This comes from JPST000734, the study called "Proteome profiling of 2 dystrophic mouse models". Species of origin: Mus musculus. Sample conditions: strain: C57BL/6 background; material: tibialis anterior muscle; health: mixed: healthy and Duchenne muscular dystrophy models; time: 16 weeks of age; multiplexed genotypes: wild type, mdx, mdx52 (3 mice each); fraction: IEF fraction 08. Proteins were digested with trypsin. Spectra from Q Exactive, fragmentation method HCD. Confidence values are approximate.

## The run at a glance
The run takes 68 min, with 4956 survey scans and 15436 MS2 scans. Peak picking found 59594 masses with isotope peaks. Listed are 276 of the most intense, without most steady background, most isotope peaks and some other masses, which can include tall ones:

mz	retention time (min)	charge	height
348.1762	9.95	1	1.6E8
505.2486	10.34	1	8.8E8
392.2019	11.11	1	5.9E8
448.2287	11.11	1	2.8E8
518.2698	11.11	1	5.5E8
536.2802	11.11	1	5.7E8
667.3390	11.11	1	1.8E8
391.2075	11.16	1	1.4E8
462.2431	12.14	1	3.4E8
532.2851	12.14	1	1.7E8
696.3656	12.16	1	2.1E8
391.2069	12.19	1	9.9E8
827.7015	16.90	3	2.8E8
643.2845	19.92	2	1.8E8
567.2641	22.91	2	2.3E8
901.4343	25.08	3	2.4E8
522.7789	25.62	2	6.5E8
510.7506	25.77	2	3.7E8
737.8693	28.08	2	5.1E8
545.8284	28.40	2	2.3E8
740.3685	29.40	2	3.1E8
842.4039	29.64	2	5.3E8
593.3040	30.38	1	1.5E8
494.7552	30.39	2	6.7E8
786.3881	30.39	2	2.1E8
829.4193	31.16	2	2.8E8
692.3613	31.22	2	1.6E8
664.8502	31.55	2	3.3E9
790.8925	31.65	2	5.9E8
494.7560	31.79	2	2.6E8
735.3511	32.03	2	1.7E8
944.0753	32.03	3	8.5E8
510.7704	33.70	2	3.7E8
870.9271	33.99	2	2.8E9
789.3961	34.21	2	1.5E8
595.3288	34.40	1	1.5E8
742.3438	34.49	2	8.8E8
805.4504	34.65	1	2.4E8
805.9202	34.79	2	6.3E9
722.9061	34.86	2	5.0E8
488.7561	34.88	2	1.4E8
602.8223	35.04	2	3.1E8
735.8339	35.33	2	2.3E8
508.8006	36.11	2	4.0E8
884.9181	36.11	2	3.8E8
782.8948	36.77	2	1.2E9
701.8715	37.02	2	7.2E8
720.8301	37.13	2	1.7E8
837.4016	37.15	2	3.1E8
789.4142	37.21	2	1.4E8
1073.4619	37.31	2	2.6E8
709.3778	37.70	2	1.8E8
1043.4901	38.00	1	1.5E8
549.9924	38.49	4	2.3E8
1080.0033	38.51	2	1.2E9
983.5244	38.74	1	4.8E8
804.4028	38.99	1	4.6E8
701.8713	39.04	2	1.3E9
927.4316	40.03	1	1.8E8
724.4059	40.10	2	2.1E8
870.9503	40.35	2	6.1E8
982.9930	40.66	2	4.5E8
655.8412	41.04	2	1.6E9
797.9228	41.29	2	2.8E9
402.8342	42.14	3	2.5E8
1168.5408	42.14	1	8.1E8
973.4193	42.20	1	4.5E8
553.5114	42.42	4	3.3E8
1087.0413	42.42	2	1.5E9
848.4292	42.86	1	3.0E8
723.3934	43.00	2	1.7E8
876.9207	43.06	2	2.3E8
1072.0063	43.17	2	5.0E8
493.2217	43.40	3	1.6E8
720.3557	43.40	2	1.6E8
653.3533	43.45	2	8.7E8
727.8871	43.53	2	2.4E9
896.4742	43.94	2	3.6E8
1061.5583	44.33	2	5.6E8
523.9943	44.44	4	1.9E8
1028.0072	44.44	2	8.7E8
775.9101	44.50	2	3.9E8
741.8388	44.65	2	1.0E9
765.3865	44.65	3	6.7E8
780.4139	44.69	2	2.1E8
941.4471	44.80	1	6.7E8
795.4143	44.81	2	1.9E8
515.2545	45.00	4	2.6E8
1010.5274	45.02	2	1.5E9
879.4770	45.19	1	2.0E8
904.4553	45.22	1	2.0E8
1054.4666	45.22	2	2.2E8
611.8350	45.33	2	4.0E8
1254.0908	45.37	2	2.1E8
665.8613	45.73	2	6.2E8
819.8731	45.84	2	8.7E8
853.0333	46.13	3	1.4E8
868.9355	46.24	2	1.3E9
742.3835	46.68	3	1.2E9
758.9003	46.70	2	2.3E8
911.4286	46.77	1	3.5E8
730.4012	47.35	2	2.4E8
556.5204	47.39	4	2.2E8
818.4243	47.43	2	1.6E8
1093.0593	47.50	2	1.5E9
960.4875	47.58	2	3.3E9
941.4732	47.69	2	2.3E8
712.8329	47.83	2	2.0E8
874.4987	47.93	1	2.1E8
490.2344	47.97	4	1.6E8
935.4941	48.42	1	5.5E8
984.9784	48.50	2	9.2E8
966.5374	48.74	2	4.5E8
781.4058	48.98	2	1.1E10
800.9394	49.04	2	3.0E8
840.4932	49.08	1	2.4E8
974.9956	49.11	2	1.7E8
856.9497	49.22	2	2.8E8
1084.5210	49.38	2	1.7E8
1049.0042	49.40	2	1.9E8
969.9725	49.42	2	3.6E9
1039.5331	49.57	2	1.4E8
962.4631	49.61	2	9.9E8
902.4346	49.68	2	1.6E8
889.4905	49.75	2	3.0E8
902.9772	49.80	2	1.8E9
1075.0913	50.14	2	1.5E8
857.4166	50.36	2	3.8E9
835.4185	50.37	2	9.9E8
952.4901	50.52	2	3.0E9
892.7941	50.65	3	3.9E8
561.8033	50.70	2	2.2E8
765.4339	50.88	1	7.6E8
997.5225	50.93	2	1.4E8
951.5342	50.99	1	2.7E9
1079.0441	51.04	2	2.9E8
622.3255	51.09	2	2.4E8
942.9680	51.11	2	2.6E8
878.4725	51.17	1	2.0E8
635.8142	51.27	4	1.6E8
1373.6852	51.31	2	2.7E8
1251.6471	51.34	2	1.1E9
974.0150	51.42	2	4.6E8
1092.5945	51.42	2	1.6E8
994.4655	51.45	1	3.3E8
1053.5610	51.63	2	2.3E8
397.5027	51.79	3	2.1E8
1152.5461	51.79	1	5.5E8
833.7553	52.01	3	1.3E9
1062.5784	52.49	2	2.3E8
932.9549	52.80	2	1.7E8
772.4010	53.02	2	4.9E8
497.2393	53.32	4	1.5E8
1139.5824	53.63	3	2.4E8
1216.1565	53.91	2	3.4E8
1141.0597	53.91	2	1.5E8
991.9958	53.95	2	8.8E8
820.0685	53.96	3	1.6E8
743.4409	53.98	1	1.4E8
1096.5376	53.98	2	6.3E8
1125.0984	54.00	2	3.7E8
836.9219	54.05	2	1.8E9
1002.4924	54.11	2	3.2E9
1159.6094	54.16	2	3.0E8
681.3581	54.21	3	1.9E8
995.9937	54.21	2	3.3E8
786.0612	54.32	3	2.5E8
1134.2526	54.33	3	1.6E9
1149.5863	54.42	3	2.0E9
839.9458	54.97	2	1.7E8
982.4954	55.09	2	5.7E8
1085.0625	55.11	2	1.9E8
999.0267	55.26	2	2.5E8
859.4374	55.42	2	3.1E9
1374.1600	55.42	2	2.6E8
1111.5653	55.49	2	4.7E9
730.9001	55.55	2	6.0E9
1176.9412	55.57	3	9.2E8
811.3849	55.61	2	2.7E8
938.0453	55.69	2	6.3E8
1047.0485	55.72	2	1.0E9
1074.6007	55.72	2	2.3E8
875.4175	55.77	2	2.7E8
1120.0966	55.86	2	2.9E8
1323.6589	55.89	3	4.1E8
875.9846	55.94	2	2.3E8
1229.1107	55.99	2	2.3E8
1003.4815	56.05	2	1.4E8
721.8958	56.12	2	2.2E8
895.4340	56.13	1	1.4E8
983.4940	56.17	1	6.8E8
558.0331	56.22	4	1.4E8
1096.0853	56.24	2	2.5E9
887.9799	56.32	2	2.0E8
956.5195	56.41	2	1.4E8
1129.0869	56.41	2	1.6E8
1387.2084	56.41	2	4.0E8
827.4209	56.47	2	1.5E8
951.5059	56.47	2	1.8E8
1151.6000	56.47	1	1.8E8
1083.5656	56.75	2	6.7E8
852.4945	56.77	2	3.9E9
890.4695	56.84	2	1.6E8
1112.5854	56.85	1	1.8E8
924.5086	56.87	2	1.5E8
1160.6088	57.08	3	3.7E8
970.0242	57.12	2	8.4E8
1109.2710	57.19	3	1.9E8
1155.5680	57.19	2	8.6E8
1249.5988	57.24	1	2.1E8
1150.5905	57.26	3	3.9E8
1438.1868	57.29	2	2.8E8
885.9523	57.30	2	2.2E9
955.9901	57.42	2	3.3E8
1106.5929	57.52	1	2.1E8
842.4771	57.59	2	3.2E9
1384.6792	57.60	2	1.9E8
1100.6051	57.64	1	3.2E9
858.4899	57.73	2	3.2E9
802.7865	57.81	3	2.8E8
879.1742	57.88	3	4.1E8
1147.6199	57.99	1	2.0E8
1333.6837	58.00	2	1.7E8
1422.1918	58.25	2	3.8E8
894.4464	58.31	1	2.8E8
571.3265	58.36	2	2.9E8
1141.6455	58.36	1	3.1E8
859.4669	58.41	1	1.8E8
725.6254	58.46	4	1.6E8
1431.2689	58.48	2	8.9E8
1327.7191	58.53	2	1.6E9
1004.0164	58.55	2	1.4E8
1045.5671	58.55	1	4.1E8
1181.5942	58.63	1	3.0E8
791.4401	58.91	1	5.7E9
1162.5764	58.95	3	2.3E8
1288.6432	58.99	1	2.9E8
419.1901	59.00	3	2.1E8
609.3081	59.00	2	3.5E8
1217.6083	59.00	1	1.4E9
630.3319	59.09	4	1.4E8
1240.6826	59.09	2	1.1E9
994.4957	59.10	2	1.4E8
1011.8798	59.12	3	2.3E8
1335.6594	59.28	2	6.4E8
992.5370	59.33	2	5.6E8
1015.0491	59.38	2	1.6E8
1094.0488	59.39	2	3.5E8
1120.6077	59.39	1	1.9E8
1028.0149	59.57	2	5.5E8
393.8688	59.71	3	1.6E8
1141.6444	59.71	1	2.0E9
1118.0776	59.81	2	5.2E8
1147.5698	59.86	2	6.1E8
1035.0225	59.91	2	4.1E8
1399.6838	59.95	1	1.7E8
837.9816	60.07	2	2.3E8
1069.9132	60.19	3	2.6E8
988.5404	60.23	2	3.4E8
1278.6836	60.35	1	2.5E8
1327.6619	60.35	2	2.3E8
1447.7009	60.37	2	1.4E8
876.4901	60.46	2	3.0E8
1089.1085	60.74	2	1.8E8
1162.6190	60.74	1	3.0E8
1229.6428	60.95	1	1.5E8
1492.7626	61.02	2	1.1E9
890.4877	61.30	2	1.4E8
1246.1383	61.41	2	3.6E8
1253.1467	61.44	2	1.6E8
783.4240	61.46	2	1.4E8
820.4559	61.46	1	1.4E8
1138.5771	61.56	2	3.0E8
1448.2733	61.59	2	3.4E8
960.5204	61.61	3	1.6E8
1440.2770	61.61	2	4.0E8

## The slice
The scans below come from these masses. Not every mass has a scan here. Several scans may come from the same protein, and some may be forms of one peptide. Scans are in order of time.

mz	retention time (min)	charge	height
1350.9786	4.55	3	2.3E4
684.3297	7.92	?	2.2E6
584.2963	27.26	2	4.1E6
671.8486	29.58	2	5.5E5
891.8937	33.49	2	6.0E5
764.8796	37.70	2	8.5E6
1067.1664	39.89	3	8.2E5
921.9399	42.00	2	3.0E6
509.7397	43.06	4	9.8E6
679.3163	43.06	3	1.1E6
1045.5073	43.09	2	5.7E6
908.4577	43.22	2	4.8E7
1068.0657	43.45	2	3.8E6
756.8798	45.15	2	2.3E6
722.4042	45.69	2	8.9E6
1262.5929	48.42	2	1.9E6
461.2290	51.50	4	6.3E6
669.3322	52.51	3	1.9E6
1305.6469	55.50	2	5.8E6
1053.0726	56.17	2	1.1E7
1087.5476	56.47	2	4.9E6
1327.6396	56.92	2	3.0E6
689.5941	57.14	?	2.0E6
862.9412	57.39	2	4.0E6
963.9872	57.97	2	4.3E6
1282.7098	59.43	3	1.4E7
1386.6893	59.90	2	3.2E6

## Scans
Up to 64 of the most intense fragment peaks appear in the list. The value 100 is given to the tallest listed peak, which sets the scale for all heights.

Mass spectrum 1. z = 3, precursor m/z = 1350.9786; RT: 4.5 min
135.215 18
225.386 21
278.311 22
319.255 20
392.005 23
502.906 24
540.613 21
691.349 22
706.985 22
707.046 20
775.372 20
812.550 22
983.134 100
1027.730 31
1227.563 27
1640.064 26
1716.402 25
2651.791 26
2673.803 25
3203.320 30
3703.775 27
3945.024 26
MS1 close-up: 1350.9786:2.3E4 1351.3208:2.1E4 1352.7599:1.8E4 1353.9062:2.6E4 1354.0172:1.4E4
Marked peaks: nothing assigned
Best match: no peptide assigned

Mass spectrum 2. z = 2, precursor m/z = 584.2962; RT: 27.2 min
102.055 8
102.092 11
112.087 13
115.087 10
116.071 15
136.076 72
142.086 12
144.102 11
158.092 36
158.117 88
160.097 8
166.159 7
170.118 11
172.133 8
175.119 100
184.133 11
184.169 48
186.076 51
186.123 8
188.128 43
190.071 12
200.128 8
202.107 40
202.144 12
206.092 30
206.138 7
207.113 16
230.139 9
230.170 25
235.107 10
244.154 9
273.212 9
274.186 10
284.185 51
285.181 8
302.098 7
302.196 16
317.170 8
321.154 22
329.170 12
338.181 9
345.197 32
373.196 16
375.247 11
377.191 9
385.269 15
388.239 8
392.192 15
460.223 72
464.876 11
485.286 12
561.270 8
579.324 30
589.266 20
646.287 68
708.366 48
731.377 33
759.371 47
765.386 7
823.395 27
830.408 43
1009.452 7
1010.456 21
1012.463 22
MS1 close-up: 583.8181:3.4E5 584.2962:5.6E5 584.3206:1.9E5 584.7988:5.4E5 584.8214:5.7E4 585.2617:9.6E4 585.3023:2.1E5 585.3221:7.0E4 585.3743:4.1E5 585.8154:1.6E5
Marked peaks: 175.119 y1; 338.181 y2; 579.324 y5; 708.366 y6; 823.395 y7; 345.197 b1; 460.223 b2; 589.266 b3; 646.287 b4; 759.371 b5; 830.408 b6; 158.092 y1-NH3; 321.154 y2-NH3; 392.192 y3-NH3; 561.270 a3; 731.377 a5; 207.113 int(AY-CO); 235.107 int(AY); 302.098 int(DEG); 102.055 immonium E; 112.087 immonium R-NH3; 136.076 immonium Y; 230.170 cleaved tag
Best match: [TMT6plex]-N[Deamidated]DEGIAYR
Probability correct: 0.99
Alternatives: none in contention
From: Peroxiredoxin-2 (Prdx2, Q61171)

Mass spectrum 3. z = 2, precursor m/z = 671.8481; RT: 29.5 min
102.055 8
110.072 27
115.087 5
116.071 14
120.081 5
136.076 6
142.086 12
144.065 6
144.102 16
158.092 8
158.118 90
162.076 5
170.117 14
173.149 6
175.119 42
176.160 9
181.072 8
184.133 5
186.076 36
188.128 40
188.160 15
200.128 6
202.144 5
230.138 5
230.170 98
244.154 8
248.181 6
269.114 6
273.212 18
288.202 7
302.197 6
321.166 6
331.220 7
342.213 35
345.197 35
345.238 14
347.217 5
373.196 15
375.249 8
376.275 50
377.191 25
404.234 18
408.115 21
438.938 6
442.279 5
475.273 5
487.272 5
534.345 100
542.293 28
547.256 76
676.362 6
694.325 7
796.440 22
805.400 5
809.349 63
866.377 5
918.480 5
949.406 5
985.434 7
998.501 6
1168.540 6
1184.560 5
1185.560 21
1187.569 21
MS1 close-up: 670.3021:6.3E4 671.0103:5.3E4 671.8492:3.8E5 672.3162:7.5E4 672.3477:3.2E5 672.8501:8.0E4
Marked peaks: 376.275 y1; 534.345 y3; 796.440 y5; 998.501 y7; 345.197 b1; 547.256 b3; 694.325 b4; 809.349 b5; 866.377 b6; 949.406 b7-H2O; 404.234 a2; 120.081 immonium F; 230.170 cleaved tag
Best match: [TMT6plex]-DSDFN[Deamidated]GTK[TMT6plex]
Probability correct: 0.99
Alternatives: none in contention
From: Myosin-11 (Myh11, O08638)

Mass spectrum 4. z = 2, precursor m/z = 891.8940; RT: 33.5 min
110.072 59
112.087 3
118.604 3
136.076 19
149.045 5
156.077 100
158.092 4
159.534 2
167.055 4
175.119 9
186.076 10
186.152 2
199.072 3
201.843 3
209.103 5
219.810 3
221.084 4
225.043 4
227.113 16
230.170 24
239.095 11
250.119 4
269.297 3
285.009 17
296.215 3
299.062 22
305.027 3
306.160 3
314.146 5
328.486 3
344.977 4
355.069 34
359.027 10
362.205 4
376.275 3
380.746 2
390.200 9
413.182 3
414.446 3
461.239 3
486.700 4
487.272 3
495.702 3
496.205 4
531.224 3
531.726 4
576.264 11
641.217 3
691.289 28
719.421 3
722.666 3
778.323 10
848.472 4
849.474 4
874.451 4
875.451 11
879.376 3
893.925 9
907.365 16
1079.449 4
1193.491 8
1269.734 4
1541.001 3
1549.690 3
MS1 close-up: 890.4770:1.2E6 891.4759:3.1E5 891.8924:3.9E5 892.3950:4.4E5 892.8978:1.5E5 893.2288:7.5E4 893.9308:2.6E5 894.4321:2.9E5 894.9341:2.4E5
Marked peaks: 156.077 y1; 227.113 y2; 314.146 y3; 390.200 b1; 461.239 b2; 576.264 b3; 691.289 b4; 778.323 b5; 907.365 b6; 1079.449 b8; 1193.491 b9; 209.103 y2-H2O; 362.205 a1; 879.376 a6; 110.072 immonium H; 136.076 immonium Y; 230.170 cleaved tag
Best match: [TMT6plex]-C[Carbamidomethyl]ADDSETANYISAH
Probability correct: 0.99
Alternatives: none in contention
From: E3 ubiquitin-protein ligase ARIH2 (Arih2, Q9Z1K6)

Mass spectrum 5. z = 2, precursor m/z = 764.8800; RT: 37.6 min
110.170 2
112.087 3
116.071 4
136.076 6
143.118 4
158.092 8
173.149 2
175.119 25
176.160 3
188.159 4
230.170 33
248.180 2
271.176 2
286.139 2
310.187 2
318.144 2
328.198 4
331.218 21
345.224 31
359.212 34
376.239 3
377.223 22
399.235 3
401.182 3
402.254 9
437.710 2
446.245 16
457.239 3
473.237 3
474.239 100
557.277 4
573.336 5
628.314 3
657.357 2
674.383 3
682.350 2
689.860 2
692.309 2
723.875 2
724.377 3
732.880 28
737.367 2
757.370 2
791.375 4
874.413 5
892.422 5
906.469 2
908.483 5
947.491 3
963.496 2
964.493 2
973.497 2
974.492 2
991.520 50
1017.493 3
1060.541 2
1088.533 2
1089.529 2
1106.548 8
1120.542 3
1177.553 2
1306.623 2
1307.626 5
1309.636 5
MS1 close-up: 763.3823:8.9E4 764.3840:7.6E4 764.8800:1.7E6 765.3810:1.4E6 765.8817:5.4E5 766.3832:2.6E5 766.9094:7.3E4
Marked peaks: 175.119 y1; 345.224 y3; 573.336 y5; 674.383 y6; 908.483 y8; 359.212 b1; 474.239 b2; 692.309 b4; 158.092 y1-NH3; 271.176 y2-NH3; 328.198 y3-NH3; 457.239 y4-NH3; 657.357 y6-NH3; 991.520 y9-CH4SO; 1106.548 y10-CH4SO; 557.277 b3-CH4SO; 628.314 b4-CH4SO; 791.375 b5-CH4SO; 892.422 b6-CH4SO; 1120.542 b8-CH4SO; 1177.553 b9-CH4SO; 331.218 a1; 446.245 a2; 732.880 prec-CH4SO++; 286.139 int(VEG); 112.087 immonium R-NH3; 136.076 immonium Y; 230.170 cleaved tag
Best match: [TMT6plex]-EN[Deamidated]M[Oxidation]AYTVEGIR
Probability correct: 0.99
Alternatives: none in contention
From: Cytochrome b-c1 complex subunit 2, mitochondrial (Uqcrc2, Q9DB77)

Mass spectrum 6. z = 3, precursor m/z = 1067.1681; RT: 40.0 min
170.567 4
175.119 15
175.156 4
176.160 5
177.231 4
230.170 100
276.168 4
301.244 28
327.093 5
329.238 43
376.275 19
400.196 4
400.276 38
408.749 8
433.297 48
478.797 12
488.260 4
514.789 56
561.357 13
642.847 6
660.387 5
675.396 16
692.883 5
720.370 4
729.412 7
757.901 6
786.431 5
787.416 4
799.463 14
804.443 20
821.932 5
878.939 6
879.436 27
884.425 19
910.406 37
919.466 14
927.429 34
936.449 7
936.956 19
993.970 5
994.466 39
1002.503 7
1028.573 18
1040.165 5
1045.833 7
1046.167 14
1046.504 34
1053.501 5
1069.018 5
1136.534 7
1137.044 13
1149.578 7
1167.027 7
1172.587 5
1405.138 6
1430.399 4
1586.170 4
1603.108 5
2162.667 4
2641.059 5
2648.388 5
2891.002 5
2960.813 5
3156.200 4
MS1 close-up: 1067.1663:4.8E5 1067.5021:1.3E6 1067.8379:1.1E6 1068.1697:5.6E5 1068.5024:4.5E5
Marked peaks: 376.275 y1; 433.297 y2; 561.357 y3; 675.396 y4; 804.443 y5; 919.466 y6; 329.238 b1; 400.276 b2; 660.387 b4; 408.749 b5++; 1028.573 b7; 514.789 b7++; 642.847 b9++; 878.939 b13++; 936.449 b14++; 993.970 b15++; 786.431 y5-H2O; 787.416 y5-NH3; 1002.503 y7-CH4SO; 1149.578 y8-CH4SO; 799.463 b5-NH3; 301.244 a1; 1045.833 prec-CH4SO+++; 488.260 int(APYR); 230.170 cleaved tag; 1046.167 prec-CH4SO+++ isotope; 1046.504 prec-CH4SO+++ 2nd isotope
Best match: [TMT6plex]-VAPYRPDQQVEEDDDFM[Oxidation]DENQGK[TMT6plex]
Probability correct: 0.99
Alternatives: none in contention
From: Transcription elongation factor SPT6 (Supt6h, Q62383)

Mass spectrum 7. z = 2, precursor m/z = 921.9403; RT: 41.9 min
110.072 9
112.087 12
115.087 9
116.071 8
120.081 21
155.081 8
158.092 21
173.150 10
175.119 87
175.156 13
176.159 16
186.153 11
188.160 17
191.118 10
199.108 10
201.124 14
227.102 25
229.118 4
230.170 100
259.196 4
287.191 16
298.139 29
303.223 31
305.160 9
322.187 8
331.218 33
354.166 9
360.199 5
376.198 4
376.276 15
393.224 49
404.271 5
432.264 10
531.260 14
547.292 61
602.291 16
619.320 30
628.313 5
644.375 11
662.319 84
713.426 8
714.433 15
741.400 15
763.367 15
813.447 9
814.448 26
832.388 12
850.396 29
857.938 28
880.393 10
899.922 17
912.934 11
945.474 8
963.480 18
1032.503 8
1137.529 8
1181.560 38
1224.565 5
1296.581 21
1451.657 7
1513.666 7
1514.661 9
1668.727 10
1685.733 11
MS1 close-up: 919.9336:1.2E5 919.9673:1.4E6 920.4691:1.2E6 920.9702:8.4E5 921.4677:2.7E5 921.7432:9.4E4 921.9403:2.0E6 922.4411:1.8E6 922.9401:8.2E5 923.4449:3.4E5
Marked peaks: 175.119 y1; 322.187 y2; 393.224 y3; 619.320 y5; 880.393 y7; 1181.560 y10; 1296.581 y11; 331.218 b1; 432.264 b2; 547.292 b3; 662.319 b4; 763.367 b5; 850.396 b6; 963.480 b7; 1224.565 b9; 158.092 y1-NH3; 305.160 y2-NH3; 376.198 y3-NH3; 602.291 y5-NH3; 832.388 b6-H2O; 945.474 b7-H2O; 303.223 a1; 404.271 a2; 912.934 prec-H2O++; 199.108 int(TP); 201.124 int(SL); 227.102 int(PE); 298.139 int(PEA); 112.087 immonium R-NH3; 120.081 immonium F; 230.170 cleaved tag
Best match: [TMT6plex]-TTDDTSLC[Carbamidomethyl]TPEAFR
Probability correct: 0.99
Alternatives: none in contention
From: Diacylglycerol kinase alpha (Dgka, O88673)

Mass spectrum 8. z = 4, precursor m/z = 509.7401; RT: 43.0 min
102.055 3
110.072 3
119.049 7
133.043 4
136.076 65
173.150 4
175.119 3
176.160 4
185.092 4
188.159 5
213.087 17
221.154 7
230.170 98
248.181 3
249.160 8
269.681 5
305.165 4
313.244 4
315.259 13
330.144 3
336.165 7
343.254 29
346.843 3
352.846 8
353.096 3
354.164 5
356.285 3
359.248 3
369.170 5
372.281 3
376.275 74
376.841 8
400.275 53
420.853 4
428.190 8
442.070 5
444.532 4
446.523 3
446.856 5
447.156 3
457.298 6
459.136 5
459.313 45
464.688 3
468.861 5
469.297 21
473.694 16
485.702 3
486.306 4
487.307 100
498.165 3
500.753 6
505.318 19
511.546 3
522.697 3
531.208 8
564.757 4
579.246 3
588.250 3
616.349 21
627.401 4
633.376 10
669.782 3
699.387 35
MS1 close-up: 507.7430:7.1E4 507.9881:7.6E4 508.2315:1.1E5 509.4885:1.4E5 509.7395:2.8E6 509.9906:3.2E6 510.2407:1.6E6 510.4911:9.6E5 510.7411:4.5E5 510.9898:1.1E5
Marked peaks: 376.275 y1; 505.318 y2; 633.376 y3; 531.208 y6++; 343.254 b1; 400.275 b2; 487.307 b3; 699.387 b5; 359.248 y1-NH3; 616.349 y3-NH3; 522.697 y6-NH3++; 469.297 b3-H2O; 315.259 a1; 372.281 a2; 459.313 a3; 185.092 int(SP); 213.087 int(PD); 102.055 immonium E; 133.043 immonium C(cam); 136.076 immonium Y; 230.170 cleaved tag
Best match: [TMT6plex]-LGSPDYIDC[Carbamidomethyl]DQEK[TMT6plex] + a calcium ion in place of two protons (+37.947 Da) (site open)
Probability correct: 0.90
Alternatives: none in contention
From: 6-phosphofructo-2-kinase/fructose-2,6-bisphosphatase 1 (Pfkfb1, P70266)

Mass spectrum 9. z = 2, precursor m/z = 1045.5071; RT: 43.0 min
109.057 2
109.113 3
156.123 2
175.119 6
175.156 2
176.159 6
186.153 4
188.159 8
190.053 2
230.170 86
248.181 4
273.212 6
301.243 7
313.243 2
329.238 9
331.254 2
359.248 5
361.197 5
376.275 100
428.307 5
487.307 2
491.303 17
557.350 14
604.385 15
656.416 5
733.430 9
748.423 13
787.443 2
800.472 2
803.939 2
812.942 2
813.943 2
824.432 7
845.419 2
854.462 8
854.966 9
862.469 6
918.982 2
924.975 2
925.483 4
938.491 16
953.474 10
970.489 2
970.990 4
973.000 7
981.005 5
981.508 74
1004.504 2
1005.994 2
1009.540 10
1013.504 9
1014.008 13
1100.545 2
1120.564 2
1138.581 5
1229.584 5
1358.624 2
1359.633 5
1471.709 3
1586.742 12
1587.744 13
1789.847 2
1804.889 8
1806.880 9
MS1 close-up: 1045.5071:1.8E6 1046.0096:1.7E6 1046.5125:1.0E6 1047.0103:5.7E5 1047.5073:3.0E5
Marked peaks: 376.275 y1; 491.303 y2; 604.385 y3; 733.430 y4; 862.469 y5; 1009.540 y6; 1138.581 y7; 748.423 y8++; 812.942 y9++; 190.053 b1; 359.248 y1-NH3; 1120.564 y7-H2O; 803.939 y9-H2O++; 1013.504 prec-CH4SO++; 230.170 cleaved tag; 1014.008 prec-CH4SO++ isotope
Best match: [Acetyl]-M[Oxidation]EM[Oxidation]EK[TMT6plex]EFEEIDK[TMT6plex]
Probability correct: 0.99
Alternatives: none in contention
From: Tyrosine-protein phosphatase non-receptor type 1 (Ptpn1, P35821)

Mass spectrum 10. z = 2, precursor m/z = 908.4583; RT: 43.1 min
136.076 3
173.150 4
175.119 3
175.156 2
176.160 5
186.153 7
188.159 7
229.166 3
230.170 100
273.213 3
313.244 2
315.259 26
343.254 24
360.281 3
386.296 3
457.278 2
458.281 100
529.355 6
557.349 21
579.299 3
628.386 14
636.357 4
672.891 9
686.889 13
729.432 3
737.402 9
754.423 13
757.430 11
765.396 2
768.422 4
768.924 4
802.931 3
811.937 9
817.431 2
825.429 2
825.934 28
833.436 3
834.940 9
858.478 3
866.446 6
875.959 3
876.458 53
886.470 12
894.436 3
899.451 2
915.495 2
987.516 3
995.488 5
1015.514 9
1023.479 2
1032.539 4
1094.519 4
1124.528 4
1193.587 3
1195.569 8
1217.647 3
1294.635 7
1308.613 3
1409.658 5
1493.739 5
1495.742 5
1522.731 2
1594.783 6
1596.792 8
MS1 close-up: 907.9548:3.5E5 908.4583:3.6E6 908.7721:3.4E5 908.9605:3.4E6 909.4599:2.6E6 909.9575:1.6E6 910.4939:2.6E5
Marked peaks: 343.254 b1; 458.281 b2; 557.349 b3; 628.386 b4; 757.430 b5; 886.470 b6; 1015.514 b7; 686.889 b8++; 768.422 b9++; 825.934 b10++; 737.402 y4-CH4SO; 866.446 y5-CH4SO; 995.488 y6-CH4SO; 1124.528 y7-CH4SO; 1195.569 y8-CH4SO; 1294.635 y9-CH4SO; 1409.658 y10-CH4SO; 315.259 a1; 529.355 a3; 729.432 a5; 858.478 a6; 987.516 a7; 876.458 prec-CH4SO++; 899.451 prec-H2O++; 636.357 int(K[TMT6plex]YD); 765.396 int(EK[TMT6plex]YD); 136.076 immonium Y; 230.170 cleaved tag; 768.924 b9++ isotope
Best match: [TMT6plex]-IDVAEEEK[TMT6plex]YDM[Oxidation]
Probability correct: 0.99
Alternatives: none in contention
From: Troponin I, fast skeletal muscle (Tnni2, P13412)

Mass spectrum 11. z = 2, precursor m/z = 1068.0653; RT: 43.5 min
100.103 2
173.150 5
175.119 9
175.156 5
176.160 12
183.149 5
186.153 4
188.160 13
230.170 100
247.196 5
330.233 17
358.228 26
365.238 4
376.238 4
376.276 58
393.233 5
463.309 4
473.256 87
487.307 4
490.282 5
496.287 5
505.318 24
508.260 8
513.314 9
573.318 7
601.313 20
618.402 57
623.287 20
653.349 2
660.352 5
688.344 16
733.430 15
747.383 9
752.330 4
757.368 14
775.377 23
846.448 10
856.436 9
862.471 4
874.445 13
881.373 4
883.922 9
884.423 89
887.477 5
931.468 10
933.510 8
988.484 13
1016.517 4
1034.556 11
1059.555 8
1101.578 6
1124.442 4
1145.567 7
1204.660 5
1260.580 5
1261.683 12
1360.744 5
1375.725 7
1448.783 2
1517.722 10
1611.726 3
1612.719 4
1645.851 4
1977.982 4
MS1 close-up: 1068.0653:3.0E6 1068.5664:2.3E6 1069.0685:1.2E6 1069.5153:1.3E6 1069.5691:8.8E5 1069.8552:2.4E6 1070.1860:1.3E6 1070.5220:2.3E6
Marked peaks: 376.276 y1; 505.318 y2; 618.402 y3; 733.430 y4; 862.471 y5; 933.510 y6; 1034.556 y7; 1204.660 y9; 1261.683 y10; 1360.744 y11; 358.228 b1; 473.256 b2; 601.313 b3; 688.344 b4; 775.377 b5; 874.445 b6; 931.468 b7; 988.484 b8; 1101.578 b9; 1517.722 b13; 487.307 y2-H2O; 1645.851 y14-NH3; 757.368 b5-H2O; 856.436 b6-H2O; 330.233 a1; 573.318 a3; 660.352 a4; 747.383 a5; 846.448 a6; 1059.555 prec-NH3++; 230.170 cleaved tag
Best match: [TMT6plex]-QDQSSVGGLTAEDIEK[TMT6plex]
Probability correct: 0.99
Alternatives: none in contention
From: Atypical kinase COQ8A, mitochondrial (Coq8a, Q60936)

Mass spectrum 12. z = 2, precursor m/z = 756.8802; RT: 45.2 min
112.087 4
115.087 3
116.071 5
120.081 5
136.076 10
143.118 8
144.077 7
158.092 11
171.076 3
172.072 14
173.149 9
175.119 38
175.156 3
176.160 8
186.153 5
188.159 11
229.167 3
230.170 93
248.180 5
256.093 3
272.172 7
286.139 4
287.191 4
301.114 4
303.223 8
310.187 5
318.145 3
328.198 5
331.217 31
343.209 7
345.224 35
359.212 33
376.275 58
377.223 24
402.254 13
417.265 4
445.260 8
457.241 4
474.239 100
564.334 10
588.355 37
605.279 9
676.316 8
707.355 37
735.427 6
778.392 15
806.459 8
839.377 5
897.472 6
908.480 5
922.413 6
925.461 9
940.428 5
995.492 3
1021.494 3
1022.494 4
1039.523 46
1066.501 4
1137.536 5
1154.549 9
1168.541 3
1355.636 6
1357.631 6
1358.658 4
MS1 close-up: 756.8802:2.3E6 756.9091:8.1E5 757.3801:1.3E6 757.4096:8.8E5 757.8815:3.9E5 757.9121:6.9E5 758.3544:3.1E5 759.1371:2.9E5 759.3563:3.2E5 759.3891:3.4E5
Against scan 5, this peptide measures about 16.00 Da lighter. Recurring here: scan 5's b1, b2, y1, y3 and y8. Shifted by that mass: that scan's b4 to 676.316.
Marked peaks: 175.119 y1; 345.224 y3; 908.480 y8; 1039.523 y9; 1154.549 y10; 359.212 b1; 474.239 b2; 605.279 b3; 676.316 b4; 839.377 b5; 940.428 b6; 1168.541 b8; 158.092 y1-NH3; 328.198 y3-NH3; 457.241 y4-NH3; 1022.494 y9-NH3; 922.413 b6-H2O; 331.217 a1; 286.139 int(VEG); 112.087 immonium R-NH3; 136.076 immonium Y; 230.170 cleaved tag
Best match: [TMT6plex]-EN[Deamidated]MAYTVEGIR
Probability correct: 0.99
Alternatives: none in contention
From: Cytochrome b-c1 complex subunit 2, mitochondrial (Uqcrc2, Q9DB77)

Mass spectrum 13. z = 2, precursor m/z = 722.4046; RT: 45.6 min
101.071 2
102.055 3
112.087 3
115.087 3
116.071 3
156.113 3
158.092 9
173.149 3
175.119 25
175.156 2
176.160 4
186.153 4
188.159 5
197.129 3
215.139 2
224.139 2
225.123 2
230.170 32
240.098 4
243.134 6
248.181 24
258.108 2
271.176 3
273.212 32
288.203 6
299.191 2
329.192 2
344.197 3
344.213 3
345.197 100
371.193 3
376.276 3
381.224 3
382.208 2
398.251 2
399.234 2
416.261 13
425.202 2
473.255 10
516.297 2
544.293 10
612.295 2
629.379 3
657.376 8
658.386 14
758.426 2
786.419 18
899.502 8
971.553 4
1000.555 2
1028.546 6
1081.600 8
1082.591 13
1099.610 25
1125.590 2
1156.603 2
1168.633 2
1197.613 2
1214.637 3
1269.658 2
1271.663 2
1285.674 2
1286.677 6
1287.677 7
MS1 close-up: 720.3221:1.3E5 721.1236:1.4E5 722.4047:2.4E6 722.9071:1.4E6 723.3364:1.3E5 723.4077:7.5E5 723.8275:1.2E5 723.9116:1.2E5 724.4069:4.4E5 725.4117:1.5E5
Marked peaks: 175.119 y1; 288.203 y2; 416.261 y3; 658.386 y5; 971.553 y8; 1099.610 y9; 345.197 b1; 473.255 b2; 544.293 b3; 657.376 b4; 786.419 b5; 899.502 b6; 1028.546 b7; 1156.603 b8; 158.092 y1-NH3; 271.176 y2-NH3; 398.251 y3-H2O; 399.234 y3-NH3; 1081.600 y9-H2O; 1082.591 y9-NH3; 516.297 a3; 629.379 a4; 758.426 a5; 1000.555 a7; 215.139 int(LE-CO); 225.123 int(LE-H2O); 240.098 int(EQ-H2O); 243.134 int(LE); 258.108 int(EQ); 371.193 int(LEQ); 101.071 immonium Q; 102.055 immonium E; 112.087 immonium R-NH3; 230.170 cleaved tag
Best match: [TMT6plex]-N[Deamidated]QALELEQLR
Probability correct: 0.99
Alternatives: none in contention
From: Synemin (Synm, Q70IV5)

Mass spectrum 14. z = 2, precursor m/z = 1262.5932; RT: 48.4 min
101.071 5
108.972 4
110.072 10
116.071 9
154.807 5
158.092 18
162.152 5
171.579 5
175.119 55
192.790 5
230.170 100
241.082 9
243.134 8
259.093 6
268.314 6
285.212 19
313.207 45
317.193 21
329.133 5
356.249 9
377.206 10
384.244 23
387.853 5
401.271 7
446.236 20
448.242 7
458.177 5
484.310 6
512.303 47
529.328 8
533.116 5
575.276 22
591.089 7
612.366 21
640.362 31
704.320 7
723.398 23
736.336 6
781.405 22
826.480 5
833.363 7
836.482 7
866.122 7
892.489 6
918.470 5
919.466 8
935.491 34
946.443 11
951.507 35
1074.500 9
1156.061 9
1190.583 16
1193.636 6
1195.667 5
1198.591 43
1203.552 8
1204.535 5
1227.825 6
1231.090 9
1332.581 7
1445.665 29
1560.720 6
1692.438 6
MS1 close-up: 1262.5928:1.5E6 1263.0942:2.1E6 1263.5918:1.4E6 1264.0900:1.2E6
Marked peaks: 175.119 y1; 317.193 y3; 446.236 y4; 575.276 y5; 704.320 y6; 833.363 y7; 946.443 y8; 1074.500 y9; 1203.552 y10; 1332.581 y11; 1445.665 y12; 377.206 b1; 448.242 b2; 158.092 y1-NH3; 384.244 b2-CH4SO; 512.303 b3-CH4SO; 640.362 b4-CH4SO; 101.071 immonium Q; 230.170 cleaved tag
Best match: [TMT6plex]-M[Oxidation]AQQM[Oxidation]LDLEEQLEEEEAAR
Probability correct: 0.99
Alternatives: none in contention
From: Myosin-11 (Myh11, O08638)

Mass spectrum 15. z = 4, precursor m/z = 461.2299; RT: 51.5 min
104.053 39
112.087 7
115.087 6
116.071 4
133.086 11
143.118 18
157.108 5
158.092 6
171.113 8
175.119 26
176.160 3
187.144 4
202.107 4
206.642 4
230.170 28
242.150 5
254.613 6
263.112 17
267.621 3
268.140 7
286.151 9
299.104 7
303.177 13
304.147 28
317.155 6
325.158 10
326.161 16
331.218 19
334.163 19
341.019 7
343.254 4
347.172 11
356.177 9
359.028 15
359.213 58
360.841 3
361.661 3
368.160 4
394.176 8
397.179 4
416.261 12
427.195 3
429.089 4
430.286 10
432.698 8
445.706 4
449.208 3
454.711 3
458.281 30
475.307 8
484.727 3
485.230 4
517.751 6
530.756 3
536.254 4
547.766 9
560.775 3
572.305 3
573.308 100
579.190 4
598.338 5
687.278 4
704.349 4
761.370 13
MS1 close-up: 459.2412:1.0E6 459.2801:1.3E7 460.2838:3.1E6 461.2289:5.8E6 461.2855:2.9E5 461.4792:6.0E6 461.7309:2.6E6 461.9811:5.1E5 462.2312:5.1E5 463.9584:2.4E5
Marked peaks: 175.119 y1; 303.177 y2; 416.261 y3; 449.208 y8++; 484.727 y9++; 359.213 b1; 458.281 b2; 573.308 b3; 704.349 b4; 761.370 b5; 157.108 y1-H2O; 158.092 y1-NH3; 286.151 y2-NH3; 560.775 y11-H2O++; 331.218 a1; 430.286 a2; 143.118 int(GL-CO); 171.113 int(GL); 242.150 int(LQ); 104.053 immonium M; 112.087 immonium R-NH3; 230.170 cleaved tag
Best match: [TMT6plex]-EVDMGLAADVGTLQR with a calcium ion in place of two protons (+37.947 Da) (unlocalised)
Probability correct: 0.90
Alternatives: none in contention
From: Delta(3,5)-Delta(2,4)-dienoyl-CoA isomerase, mitochondrial (Ech1, O35459)

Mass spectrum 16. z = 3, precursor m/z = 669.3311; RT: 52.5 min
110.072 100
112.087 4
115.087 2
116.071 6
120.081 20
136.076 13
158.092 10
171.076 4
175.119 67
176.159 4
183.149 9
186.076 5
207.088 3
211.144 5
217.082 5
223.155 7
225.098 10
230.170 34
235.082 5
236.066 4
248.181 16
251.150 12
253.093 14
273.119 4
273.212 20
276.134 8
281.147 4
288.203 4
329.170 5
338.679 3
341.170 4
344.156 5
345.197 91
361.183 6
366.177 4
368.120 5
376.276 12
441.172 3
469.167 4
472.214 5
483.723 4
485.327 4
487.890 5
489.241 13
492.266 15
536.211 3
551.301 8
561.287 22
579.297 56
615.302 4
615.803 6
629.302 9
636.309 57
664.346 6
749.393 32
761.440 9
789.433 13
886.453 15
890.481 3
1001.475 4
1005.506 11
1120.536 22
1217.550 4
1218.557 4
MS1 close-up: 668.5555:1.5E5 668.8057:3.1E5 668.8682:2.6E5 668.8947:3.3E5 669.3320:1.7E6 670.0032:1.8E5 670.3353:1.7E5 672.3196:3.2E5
Marked peaks: 175.119 y1; 361.183 y3; 489.241 y4; 636.309 y5; 749.393 y6; 886.453 y7; 1001.475 y8; 1217.550 y10; 345.197 b1; 492.266 b2; 579.297 b3; 789.433 b5; 890.481 b6; 1005.506 b7; 1120.536 b8; 629.302 b9++; 158.092 y1-NH3; 273.119 y2-NH3; 344.156 y3-NH3; 472.214 y4-NH3; 561.287 b3-H2O; 551.301 a3; 761.440 a5; 183.149 int(PL-CO); 211.144 int(PL); 217.082 int(TD); 223.155 int(HL-CO); 225.098 int(DH-CO); 251.150 int(HL); 253.093 int(DH); 276.134 int(FQ); 366.177 int(DHL); 368.120 int(DDH); 469.167 int(TDDH); 110.072 immonium H; 112.087 immonium R-NH3; 120.081 immonium F; 230.170 cleaved tag; 1218.557 y10 isotope
Best match: [TMT6plex]-N[Deamidated]FSPLTDDHLFQADR
Probability correct: 0.99
Alternatives: none in contention
From: Protein phosphatase 1 regulatory subunit 3A (Ppp1r3a, Q99MR9)

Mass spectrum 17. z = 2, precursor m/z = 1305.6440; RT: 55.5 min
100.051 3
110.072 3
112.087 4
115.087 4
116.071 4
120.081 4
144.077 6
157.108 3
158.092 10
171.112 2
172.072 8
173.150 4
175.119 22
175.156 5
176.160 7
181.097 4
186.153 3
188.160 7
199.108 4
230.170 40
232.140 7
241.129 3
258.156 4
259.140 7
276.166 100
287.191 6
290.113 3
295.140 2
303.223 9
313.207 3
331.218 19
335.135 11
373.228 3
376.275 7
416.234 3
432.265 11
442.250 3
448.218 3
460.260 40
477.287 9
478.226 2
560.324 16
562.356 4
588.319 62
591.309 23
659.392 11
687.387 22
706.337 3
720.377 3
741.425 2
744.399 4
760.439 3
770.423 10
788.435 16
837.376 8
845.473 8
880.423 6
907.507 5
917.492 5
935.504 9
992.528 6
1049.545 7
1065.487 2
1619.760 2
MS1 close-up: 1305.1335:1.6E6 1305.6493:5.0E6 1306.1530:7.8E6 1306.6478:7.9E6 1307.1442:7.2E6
Marked peaks: 175.119 y1; 276.166 y2; 478.226 y4; 591.309 y5; 706.337 y6; 837.376 y7; 1065.487 y9; 331.218 b1; 460.260 b2; 588.319 b3; 687.387 b4; 788.435 b5; 935.504 b6; 992.528 b7; 1049.545 b8; 157.108 y1-H2O; 158.092 y1-NH3; 258.156 y2-H2O; 259.140 y2-NH3; 442.250 b2-H2O; 770.423 b5-H2O; 917.492 b6-H2O; 303.223 a1; 432.265 a2; 560.324 a3; 659.392 a4; 760.439 a5; 907.507 a6; 171.112 int(PT-CO); 181.097 int(PT-H2O); 199.108 int(PT); 112.087 immonium R-NH3; 120.081 immonium F; 230.170 cleaved tag
Best match: [TMT6plex]-TEQVTFGGPTAQVVEMDLSDTR
Probability correct: 0.99
Alternatives: none in contention
From: a variant or close relative of Synemin (Synm, Q70IV5)

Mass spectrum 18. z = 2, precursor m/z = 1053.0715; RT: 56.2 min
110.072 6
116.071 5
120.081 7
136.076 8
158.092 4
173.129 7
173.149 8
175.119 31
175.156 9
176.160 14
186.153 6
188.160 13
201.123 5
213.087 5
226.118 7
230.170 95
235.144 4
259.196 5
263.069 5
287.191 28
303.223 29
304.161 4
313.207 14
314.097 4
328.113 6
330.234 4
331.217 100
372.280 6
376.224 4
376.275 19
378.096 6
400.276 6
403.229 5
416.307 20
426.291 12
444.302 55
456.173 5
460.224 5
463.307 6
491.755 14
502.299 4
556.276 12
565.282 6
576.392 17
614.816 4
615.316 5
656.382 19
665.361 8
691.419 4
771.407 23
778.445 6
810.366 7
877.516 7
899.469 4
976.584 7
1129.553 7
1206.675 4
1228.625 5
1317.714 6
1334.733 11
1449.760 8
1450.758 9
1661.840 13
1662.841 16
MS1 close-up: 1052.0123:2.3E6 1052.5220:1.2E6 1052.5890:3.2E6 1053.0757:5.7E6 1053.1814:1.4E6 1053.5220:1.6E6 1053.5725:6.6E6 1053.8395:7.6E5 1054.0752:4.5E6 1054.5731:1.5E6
Marked peaks: 175.119 y1; 304.161 y2; 403.229 y3; 502.299 y4; 665.361 y5; 778.445 y6; 877.516 y7; 976.584 y8; 1206.675 y10; 1334.733 y11; 1449.760 y12; 1661.840 y14; 331.217 b1; 444.302 b2; 656.382 b4; 771.407 b5; 899.469 b6; 1129.553 b8; 1228.625 b9; 158.092 y1-NH3; 1317.714 y11-NH3; 426.291 b2-H2O; 303.223 a1; 416.307 a2; 213.087 int(PD); 328.113 int(PDD); 376.224 int(VIY); 456.173 int(PDDQ); 136.076 immonium Y; 230.170 cleaved tag; 1450.758 y12 isotope; 1662.841 y14 isotope
Best match: [TMT6plex]-TLPDDQTEVVIYVVER
Probability correct: 0.99
Alternatives: none in contention
From: Nuclear pore complex protein Nup54 (Nup54, Q8BTS4)

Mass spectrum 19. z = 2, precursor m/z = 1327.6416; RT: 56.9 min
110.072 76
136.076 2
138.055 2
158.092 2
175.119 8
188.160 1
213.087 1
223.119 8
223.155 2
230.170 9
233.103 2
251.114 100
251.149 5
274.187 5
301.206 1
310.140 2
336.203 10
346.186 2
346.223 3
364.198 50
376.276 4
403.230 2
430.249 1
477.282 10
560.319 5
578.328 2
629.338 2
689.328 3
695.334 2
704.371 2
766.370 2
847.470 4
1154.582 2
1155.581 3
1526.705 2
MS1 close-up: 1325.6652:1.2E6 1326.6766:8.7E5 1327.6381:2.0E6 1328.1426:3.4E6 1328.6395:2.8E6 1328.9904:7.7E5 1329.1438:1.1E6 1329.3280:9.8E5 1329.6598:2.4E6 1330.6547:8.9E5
Marked peaks: 175.119 y1; 274.187 y2; 403.230 y3; 695.334 y5; 766.370 y6; 1154.582 y9; 1526.705 y12; 251.114 b2; 364.198 b3; 477.282 b4; 578.328 b5; 158.092 y1-NH3; 233.103 b2-H2O; 346.186 b3-H2O; 560.319 b5-H2O; 704.371 b7-H2O; 223.119 a2; 336.203 a3; 213.087 int(PD); 223.155 int(HL-CO); 251.149 int(HL); 310.140 int(PPD); 110.072 immonium H; 136.076 immonium Y
Best match: [Acetyl]-AHLLTSGPPPDEQDFIQAYEEVR
Probability correct: 0.99
Alternatives: none in contention
From: Isoform PLEC-1F of Plectin (Plec, Q9QXS1-13)

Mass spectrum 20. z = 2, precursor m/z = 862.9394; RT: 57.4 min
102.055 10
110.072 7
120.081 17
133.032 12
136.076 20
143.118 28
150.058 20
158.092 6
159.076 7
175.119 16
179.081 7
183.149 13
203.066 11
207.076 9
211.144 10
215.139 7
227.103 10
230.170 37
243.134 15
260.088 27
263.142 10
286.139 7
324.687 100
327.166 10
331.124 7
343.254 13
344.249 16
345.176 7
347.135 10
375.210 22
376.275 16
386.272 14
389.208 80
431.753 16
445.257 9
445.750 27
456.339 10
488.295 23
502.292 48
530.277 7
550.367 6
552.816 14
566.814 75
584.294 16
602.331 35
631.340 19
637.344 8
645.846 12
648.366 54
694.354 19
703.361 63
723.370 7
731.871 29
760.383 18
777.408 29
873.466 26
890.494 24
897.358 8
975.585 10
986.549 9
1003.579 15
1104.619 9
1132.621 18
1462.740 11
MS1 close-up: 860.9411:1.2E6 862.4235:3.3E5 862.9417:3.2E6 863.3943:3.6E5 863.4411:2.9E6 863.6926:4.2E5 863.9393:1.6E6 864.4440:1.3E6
Marked peaks: 150.058 y1; 263.142 y2; 386.272 b1; 648.366 b3; 777.408 b4; 890.494 b5; 1003.579 b6; 502.292 b6++; 1132.621 b7; 566.814 b7++; 602.331 b8++; 645.846 b9++; 703.361 b10++; 1462.740 b11; 731.871 b11++; 631.340 b3-NH3; 760.383 b4-NH3; 873.466 b5-NH3; 986.549 b6-NH3; 694.354 b10-H2O++; 975.585 a6; 1104.619 a7; 159.076 int(AS); 203.066 int(SD); 215.139 int(EI-CO); 243.134 int(EI); 260.088 int(SDG); 286.139 int(DGI); 331.124 int(ASDG); 102.055 immonium E; 120.081 immonium F; 230.170 cleaved tag
Best match: [TMT6plex]-RFDEILEASDGIM
Probability correct: 0.99
Alternatives: none in contention
From: Pyruvate kinase PKM (Pkm, P52480)

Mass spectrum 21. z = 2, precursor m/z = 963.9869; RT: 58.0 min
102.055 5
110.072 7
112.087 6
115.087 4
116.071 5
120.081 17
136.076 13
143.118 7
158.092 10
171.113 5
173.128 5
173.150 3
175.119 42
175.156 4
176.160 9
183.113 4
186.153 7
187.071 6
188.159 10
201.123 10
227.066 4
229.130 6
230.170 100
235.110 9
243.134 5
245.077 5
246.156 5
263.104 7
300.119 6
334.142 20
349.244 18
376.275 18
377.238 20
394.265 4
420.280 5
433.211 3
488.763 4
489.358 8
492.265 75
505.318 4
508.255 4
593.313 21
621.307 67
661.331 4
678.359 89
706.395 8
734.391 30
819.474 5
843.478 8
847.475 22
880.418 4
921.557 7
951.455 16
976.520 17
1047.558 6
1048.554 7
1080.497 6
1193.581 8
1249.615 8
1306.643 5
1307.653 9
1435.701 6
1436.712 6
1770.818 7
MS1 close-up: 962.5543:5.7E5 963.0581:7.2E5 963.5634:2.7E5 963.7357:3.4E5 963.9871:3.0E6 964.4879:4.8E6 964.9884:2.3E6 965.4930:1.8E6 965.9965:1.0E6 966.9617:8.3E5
Marked peaks: 175.119 y1; 246.156 y2; 508.255 y4; 678.359 y6; 880.418 y8; 951.455 y9; 1080.497 y10; 1193.581 y11; 1435.701 y13; 377.238 b1; 492.265 b2; 621.307 b3; 734.391 b4; 847.475 b5; 976.520 b6; 1047.558 b7; 1249.615 b9; 1306.643 b10; 158.092 y1-NH3; 229.130 y2-NH3; 661.331 y6-NH3; 349.244 a1; 593.313 a3; 706.395 a4; 143.118 int(GI-CO); 171.113 int(GI); 227.066 int(DE-H2O); 235.110 int(M[Dioxidation]V-CO); 243.134 int(EI); 245.077 int(DE); 263.104 int(M[Dioxidation]V); 334.142 int(GIM[Dioxidation]); 433.211 int(GIM[Dioxidation]V); 102.055 immonium E; 112.087 immonium R-NH3; 120.081 immonium F; 230.170 cleaved tag; 1048.554 b7 isotope; 1436.712 y13 isotope
Best match: [TMT6plex]-FDEILEASDGIM[Dioxidation]VAR
Probability correct: 0.90
Alternatives: none in contention
From: Pyruvate kinase PKM (Pkm, P52480)

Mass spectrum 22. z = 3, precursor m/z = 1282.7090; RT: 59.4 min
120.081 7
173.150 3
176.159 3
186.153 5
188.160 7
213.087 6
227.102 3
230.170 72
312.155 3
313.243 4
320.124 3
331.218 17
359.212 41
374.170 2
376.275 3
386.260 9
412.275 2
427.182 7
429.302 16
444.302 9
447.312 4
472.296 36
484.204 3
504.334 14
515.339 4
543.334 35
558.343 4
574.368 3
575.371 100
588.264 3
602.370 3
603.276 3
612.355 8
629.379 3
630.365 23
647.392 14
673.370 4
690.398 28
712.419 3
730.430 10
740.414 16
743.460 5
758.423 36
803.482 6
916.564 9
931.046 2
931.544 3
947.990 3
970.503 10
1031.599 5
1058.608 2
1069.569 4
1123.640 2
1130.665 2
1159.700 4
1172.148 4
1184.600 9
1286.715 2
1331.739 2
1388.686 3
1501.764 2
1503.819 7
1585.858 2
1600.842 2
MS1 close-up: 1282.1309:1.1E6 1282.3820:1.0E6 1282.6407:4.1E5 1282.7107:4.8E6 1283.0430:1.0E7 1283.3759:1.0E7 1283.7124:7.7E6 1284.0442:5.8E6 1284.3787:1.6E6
Marked peaks: 504.334 y2; 575.371 y3; 690.398 y4; 803.482 y5; 916.564 y6; 1031.599 y7; 1130.665 y8; 1503.819 y11; 931.046 y12++; 1123.640 y17++; 359.212 b1; 472.296 b2; 543.334 b3; 630.365 b4; 758.423 b5; 970.503 b7; 1069.569 b8; 1184.600 b9; 1388.686 b11; 1501.764 b12; 1600.842 b13; 1172.148 b19++; 558.343 y3-NH3; 673.370 y4-NH3; 612.355 b4-H2O; 740.414 b5-H2O; 331.218 a1; 444.302 a2; 515.339 a3; 602.370 a4; 730.430 a5; 213.087 int(PD); 227.102 int(PE); 312.155 int(PDV); 320.124 int(DGF); 374.170 int(PEF); 427.182 int(PDVD); 429.302 int(AK[TMT6plex]); 484.204 int(PDVDG); 588.264 int(PEFVD); 120.081 immonium F; 230.170 cleaved tag; 931.544 y12++ isotope
Best match: [TMT6plex]-ELASQPDVDGFLVGGASLK[TMT6plex]PEFVDIIN[Deamidated]AK[TMT6plex]Q
Probability correct: 0.99
Alternatives: none in contention
From: Triosephosphate isomerase (Tpi1, P17751)

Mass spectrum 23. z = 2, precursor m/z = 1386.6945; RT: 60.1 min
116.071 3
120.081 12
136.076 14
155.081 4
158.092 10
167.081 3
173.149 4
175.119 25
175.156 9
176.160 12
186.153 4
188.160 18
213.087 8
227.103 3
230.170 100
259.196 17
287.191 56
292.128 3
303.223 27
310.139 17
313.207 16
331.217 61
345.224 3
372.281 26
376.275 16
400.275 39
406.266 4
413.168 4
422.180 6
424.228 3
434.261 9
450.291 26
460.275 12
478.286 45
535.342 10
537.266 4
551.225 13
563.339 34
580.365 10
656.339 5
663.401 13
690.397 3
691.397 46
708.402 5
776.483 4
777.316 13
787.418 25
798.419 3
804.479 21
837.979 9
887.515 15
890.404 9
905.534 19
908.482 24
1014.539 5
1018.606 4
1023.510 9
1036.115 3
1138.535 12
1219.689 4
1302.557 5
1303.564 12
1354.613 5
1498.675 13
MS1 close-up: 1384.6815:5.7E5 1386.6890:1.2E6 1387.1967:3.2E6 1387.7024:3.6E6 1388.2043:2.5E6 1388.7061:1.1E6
Marked peaks: 175.119 y1; 422.180 y3; 551.225 y4; 777.316 y6; 890.404 y7; 1302.557 y11; 1498.675 y13; 331.217 b1; 478.286 b2; 787.418 b5; 1014.539 b7; 158.092 y1-NH3; 460.275 b2-H2O; 303.223 a1; 450.291 a2; 310.139 int(PPD); 413.168 int(PGEE); 537.266 int(PPDLN); 120.081 immonium F; 230.170 cleaved tag
Best match: [TMT6plex]-TFPPDLNFLPVPGEELPEEC[Carbamidomethyl]SR
Probability correct: 0.99
Alternatives: none in contention
From: Clustered mitochondria protein homolog (Cluh, Q5SW19)

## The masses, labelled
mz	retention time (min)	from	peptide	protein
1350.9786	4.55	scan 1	not assigned	-
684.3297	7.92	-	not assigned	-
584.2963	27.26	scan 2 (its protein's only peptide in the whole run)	[TMT6plex]-N[Deamidated]DEGIAYR	Prdx2 (rests on one peptide)
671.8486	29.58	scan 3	[TMT6plex]-DSDFN[Deamidated]GTK[TMT6plex]	Myh11
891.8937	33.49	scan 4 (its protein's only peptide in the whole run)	[TMT6plex]-C[Carbamidomethyl]ADDSETANYISAH	Arih2 (rests on one peptide)
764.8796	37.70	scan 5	[TMT6plex]-EN[Deamidated]M[Oxidation]AYTVEGIR	Uqcrc2
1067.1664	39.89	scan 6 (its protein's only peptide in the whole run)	[TMT6plex]-VAPYRPDQQVEEDDDFM[Oxidation]DENQGK[TMT6plex]	Supt6h (rests on one peptide)
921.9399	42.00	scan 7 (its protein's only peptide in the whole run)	[TMT6plex]-TTDDTSLC[Carbamidomethyl]TPEAFR	Dgka (rests on one peptide)
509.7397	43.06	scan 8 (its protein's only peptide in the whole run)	[TMT6plex]-LGSPDYIDC[Carbamidomethyl]DQEK[TMT6plex] plus a calcium ion in place of two protons (+37.947 Da), site not determined	Pfkfb1 (rests on one peptide)
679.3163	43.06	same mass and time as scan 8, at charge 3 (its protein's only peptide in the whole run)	[TMT6plex]-LGSPDYIDC[Carbamidomethyl]DQEK[TMT6plex] with a calcium ion in place of two protons (+37.947 Da); the site is not settled	Pfkfb1 (rests on one peptide)
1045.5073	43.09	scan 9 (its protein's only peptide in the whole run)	[Acetyl]-M[Oxidation]EM[Oxidation]EK[TMT6plex]EFEEIDK[TMT6plex]	Ptpn1 (rests on one peptide)
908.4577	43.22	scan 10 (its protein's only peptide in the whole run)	[TMT6plex]-IDVAEEEK[TMT6plex]YDM[Oxidation]	Tnni2 (rests on one peptide)
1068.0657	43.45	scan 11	[TMT6plex]-QDQSSVGGLTAEDIEK[TMT6plex]	Coq8a
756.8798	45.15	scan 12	[TMT6plex]-EN[Deamidated]MAYTVEGIR	Uqcrc2
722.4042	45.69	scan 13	[TMT6plex]-N[Deamidated]QALELEQLR	Synm
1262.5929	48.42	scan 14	[TMT6plex]-M[Oxidation]AQQM[Oxidation]LDLEEQLEEEEAAR	Myh11
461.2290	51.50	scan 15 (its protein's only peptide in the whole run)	[TMT6plex]-EVDMGLAADVGTLQR plus a calcium ion in place of two protons (+37.947 Da), site not determined	Ech1 (rests on one peptide)
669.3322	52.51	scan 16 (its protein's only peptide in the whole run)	[TMT6plex]-N[Deamidated]FSPLTDDHLFQADR	Ppp1r3a (rests on one peptide)
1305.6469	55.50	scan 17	[TMT6plex]-TEQVTFGGPTAQVVEMDLSDTR	a variant or close relative of Synm
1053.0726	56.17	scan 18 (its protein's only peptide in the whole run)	[TMT6plex]-TLPDDQTEVVIYVVER	Nup54 (rests on one peptide)
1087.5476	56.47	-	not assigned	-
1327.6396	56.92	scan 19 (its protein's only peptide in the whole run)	[Acetyl]-AHLLTSGPPPDEQDFIQAYEEVR	Plec (rests on one peptide)
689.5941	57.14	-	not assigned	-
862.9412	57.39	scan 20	[TMT6plex]-RFDEILEASDGIM	Pkm
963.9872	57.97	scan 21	[TMT6plex]-FDEILEASDGIM[Dioxidation]VAR	Pkm
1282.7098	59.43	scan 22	[TMT6plex]-ELASQPDVDGFLVGGASLK[TMT6plex]PEFVDIIN[Deamidated]AK[TMT6plex]Q	Tpi1
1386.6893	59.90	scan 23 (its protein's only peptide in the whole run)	[TMT6plex]-TFPPDLNFLPVPGEELPEEC[Carbamidomethyl]SR	Cluh (rests on one peptide)

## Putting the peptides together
- Scans 3 and 14: 2 peptides of Myosin-11 (Myh11, O08638). These scans cover residues 948-966 and 1962-1969 of its 1972 residues.
- Scans 13 and 17: 2 peptides of Synemin (Synm, Q70IV5) or of its close relatives.
- Scans 20 and 21: 2 peptides of Pyruvate kinase PKM (Pkm, P52480). These scans cover residues 279-294 of its 531 residues.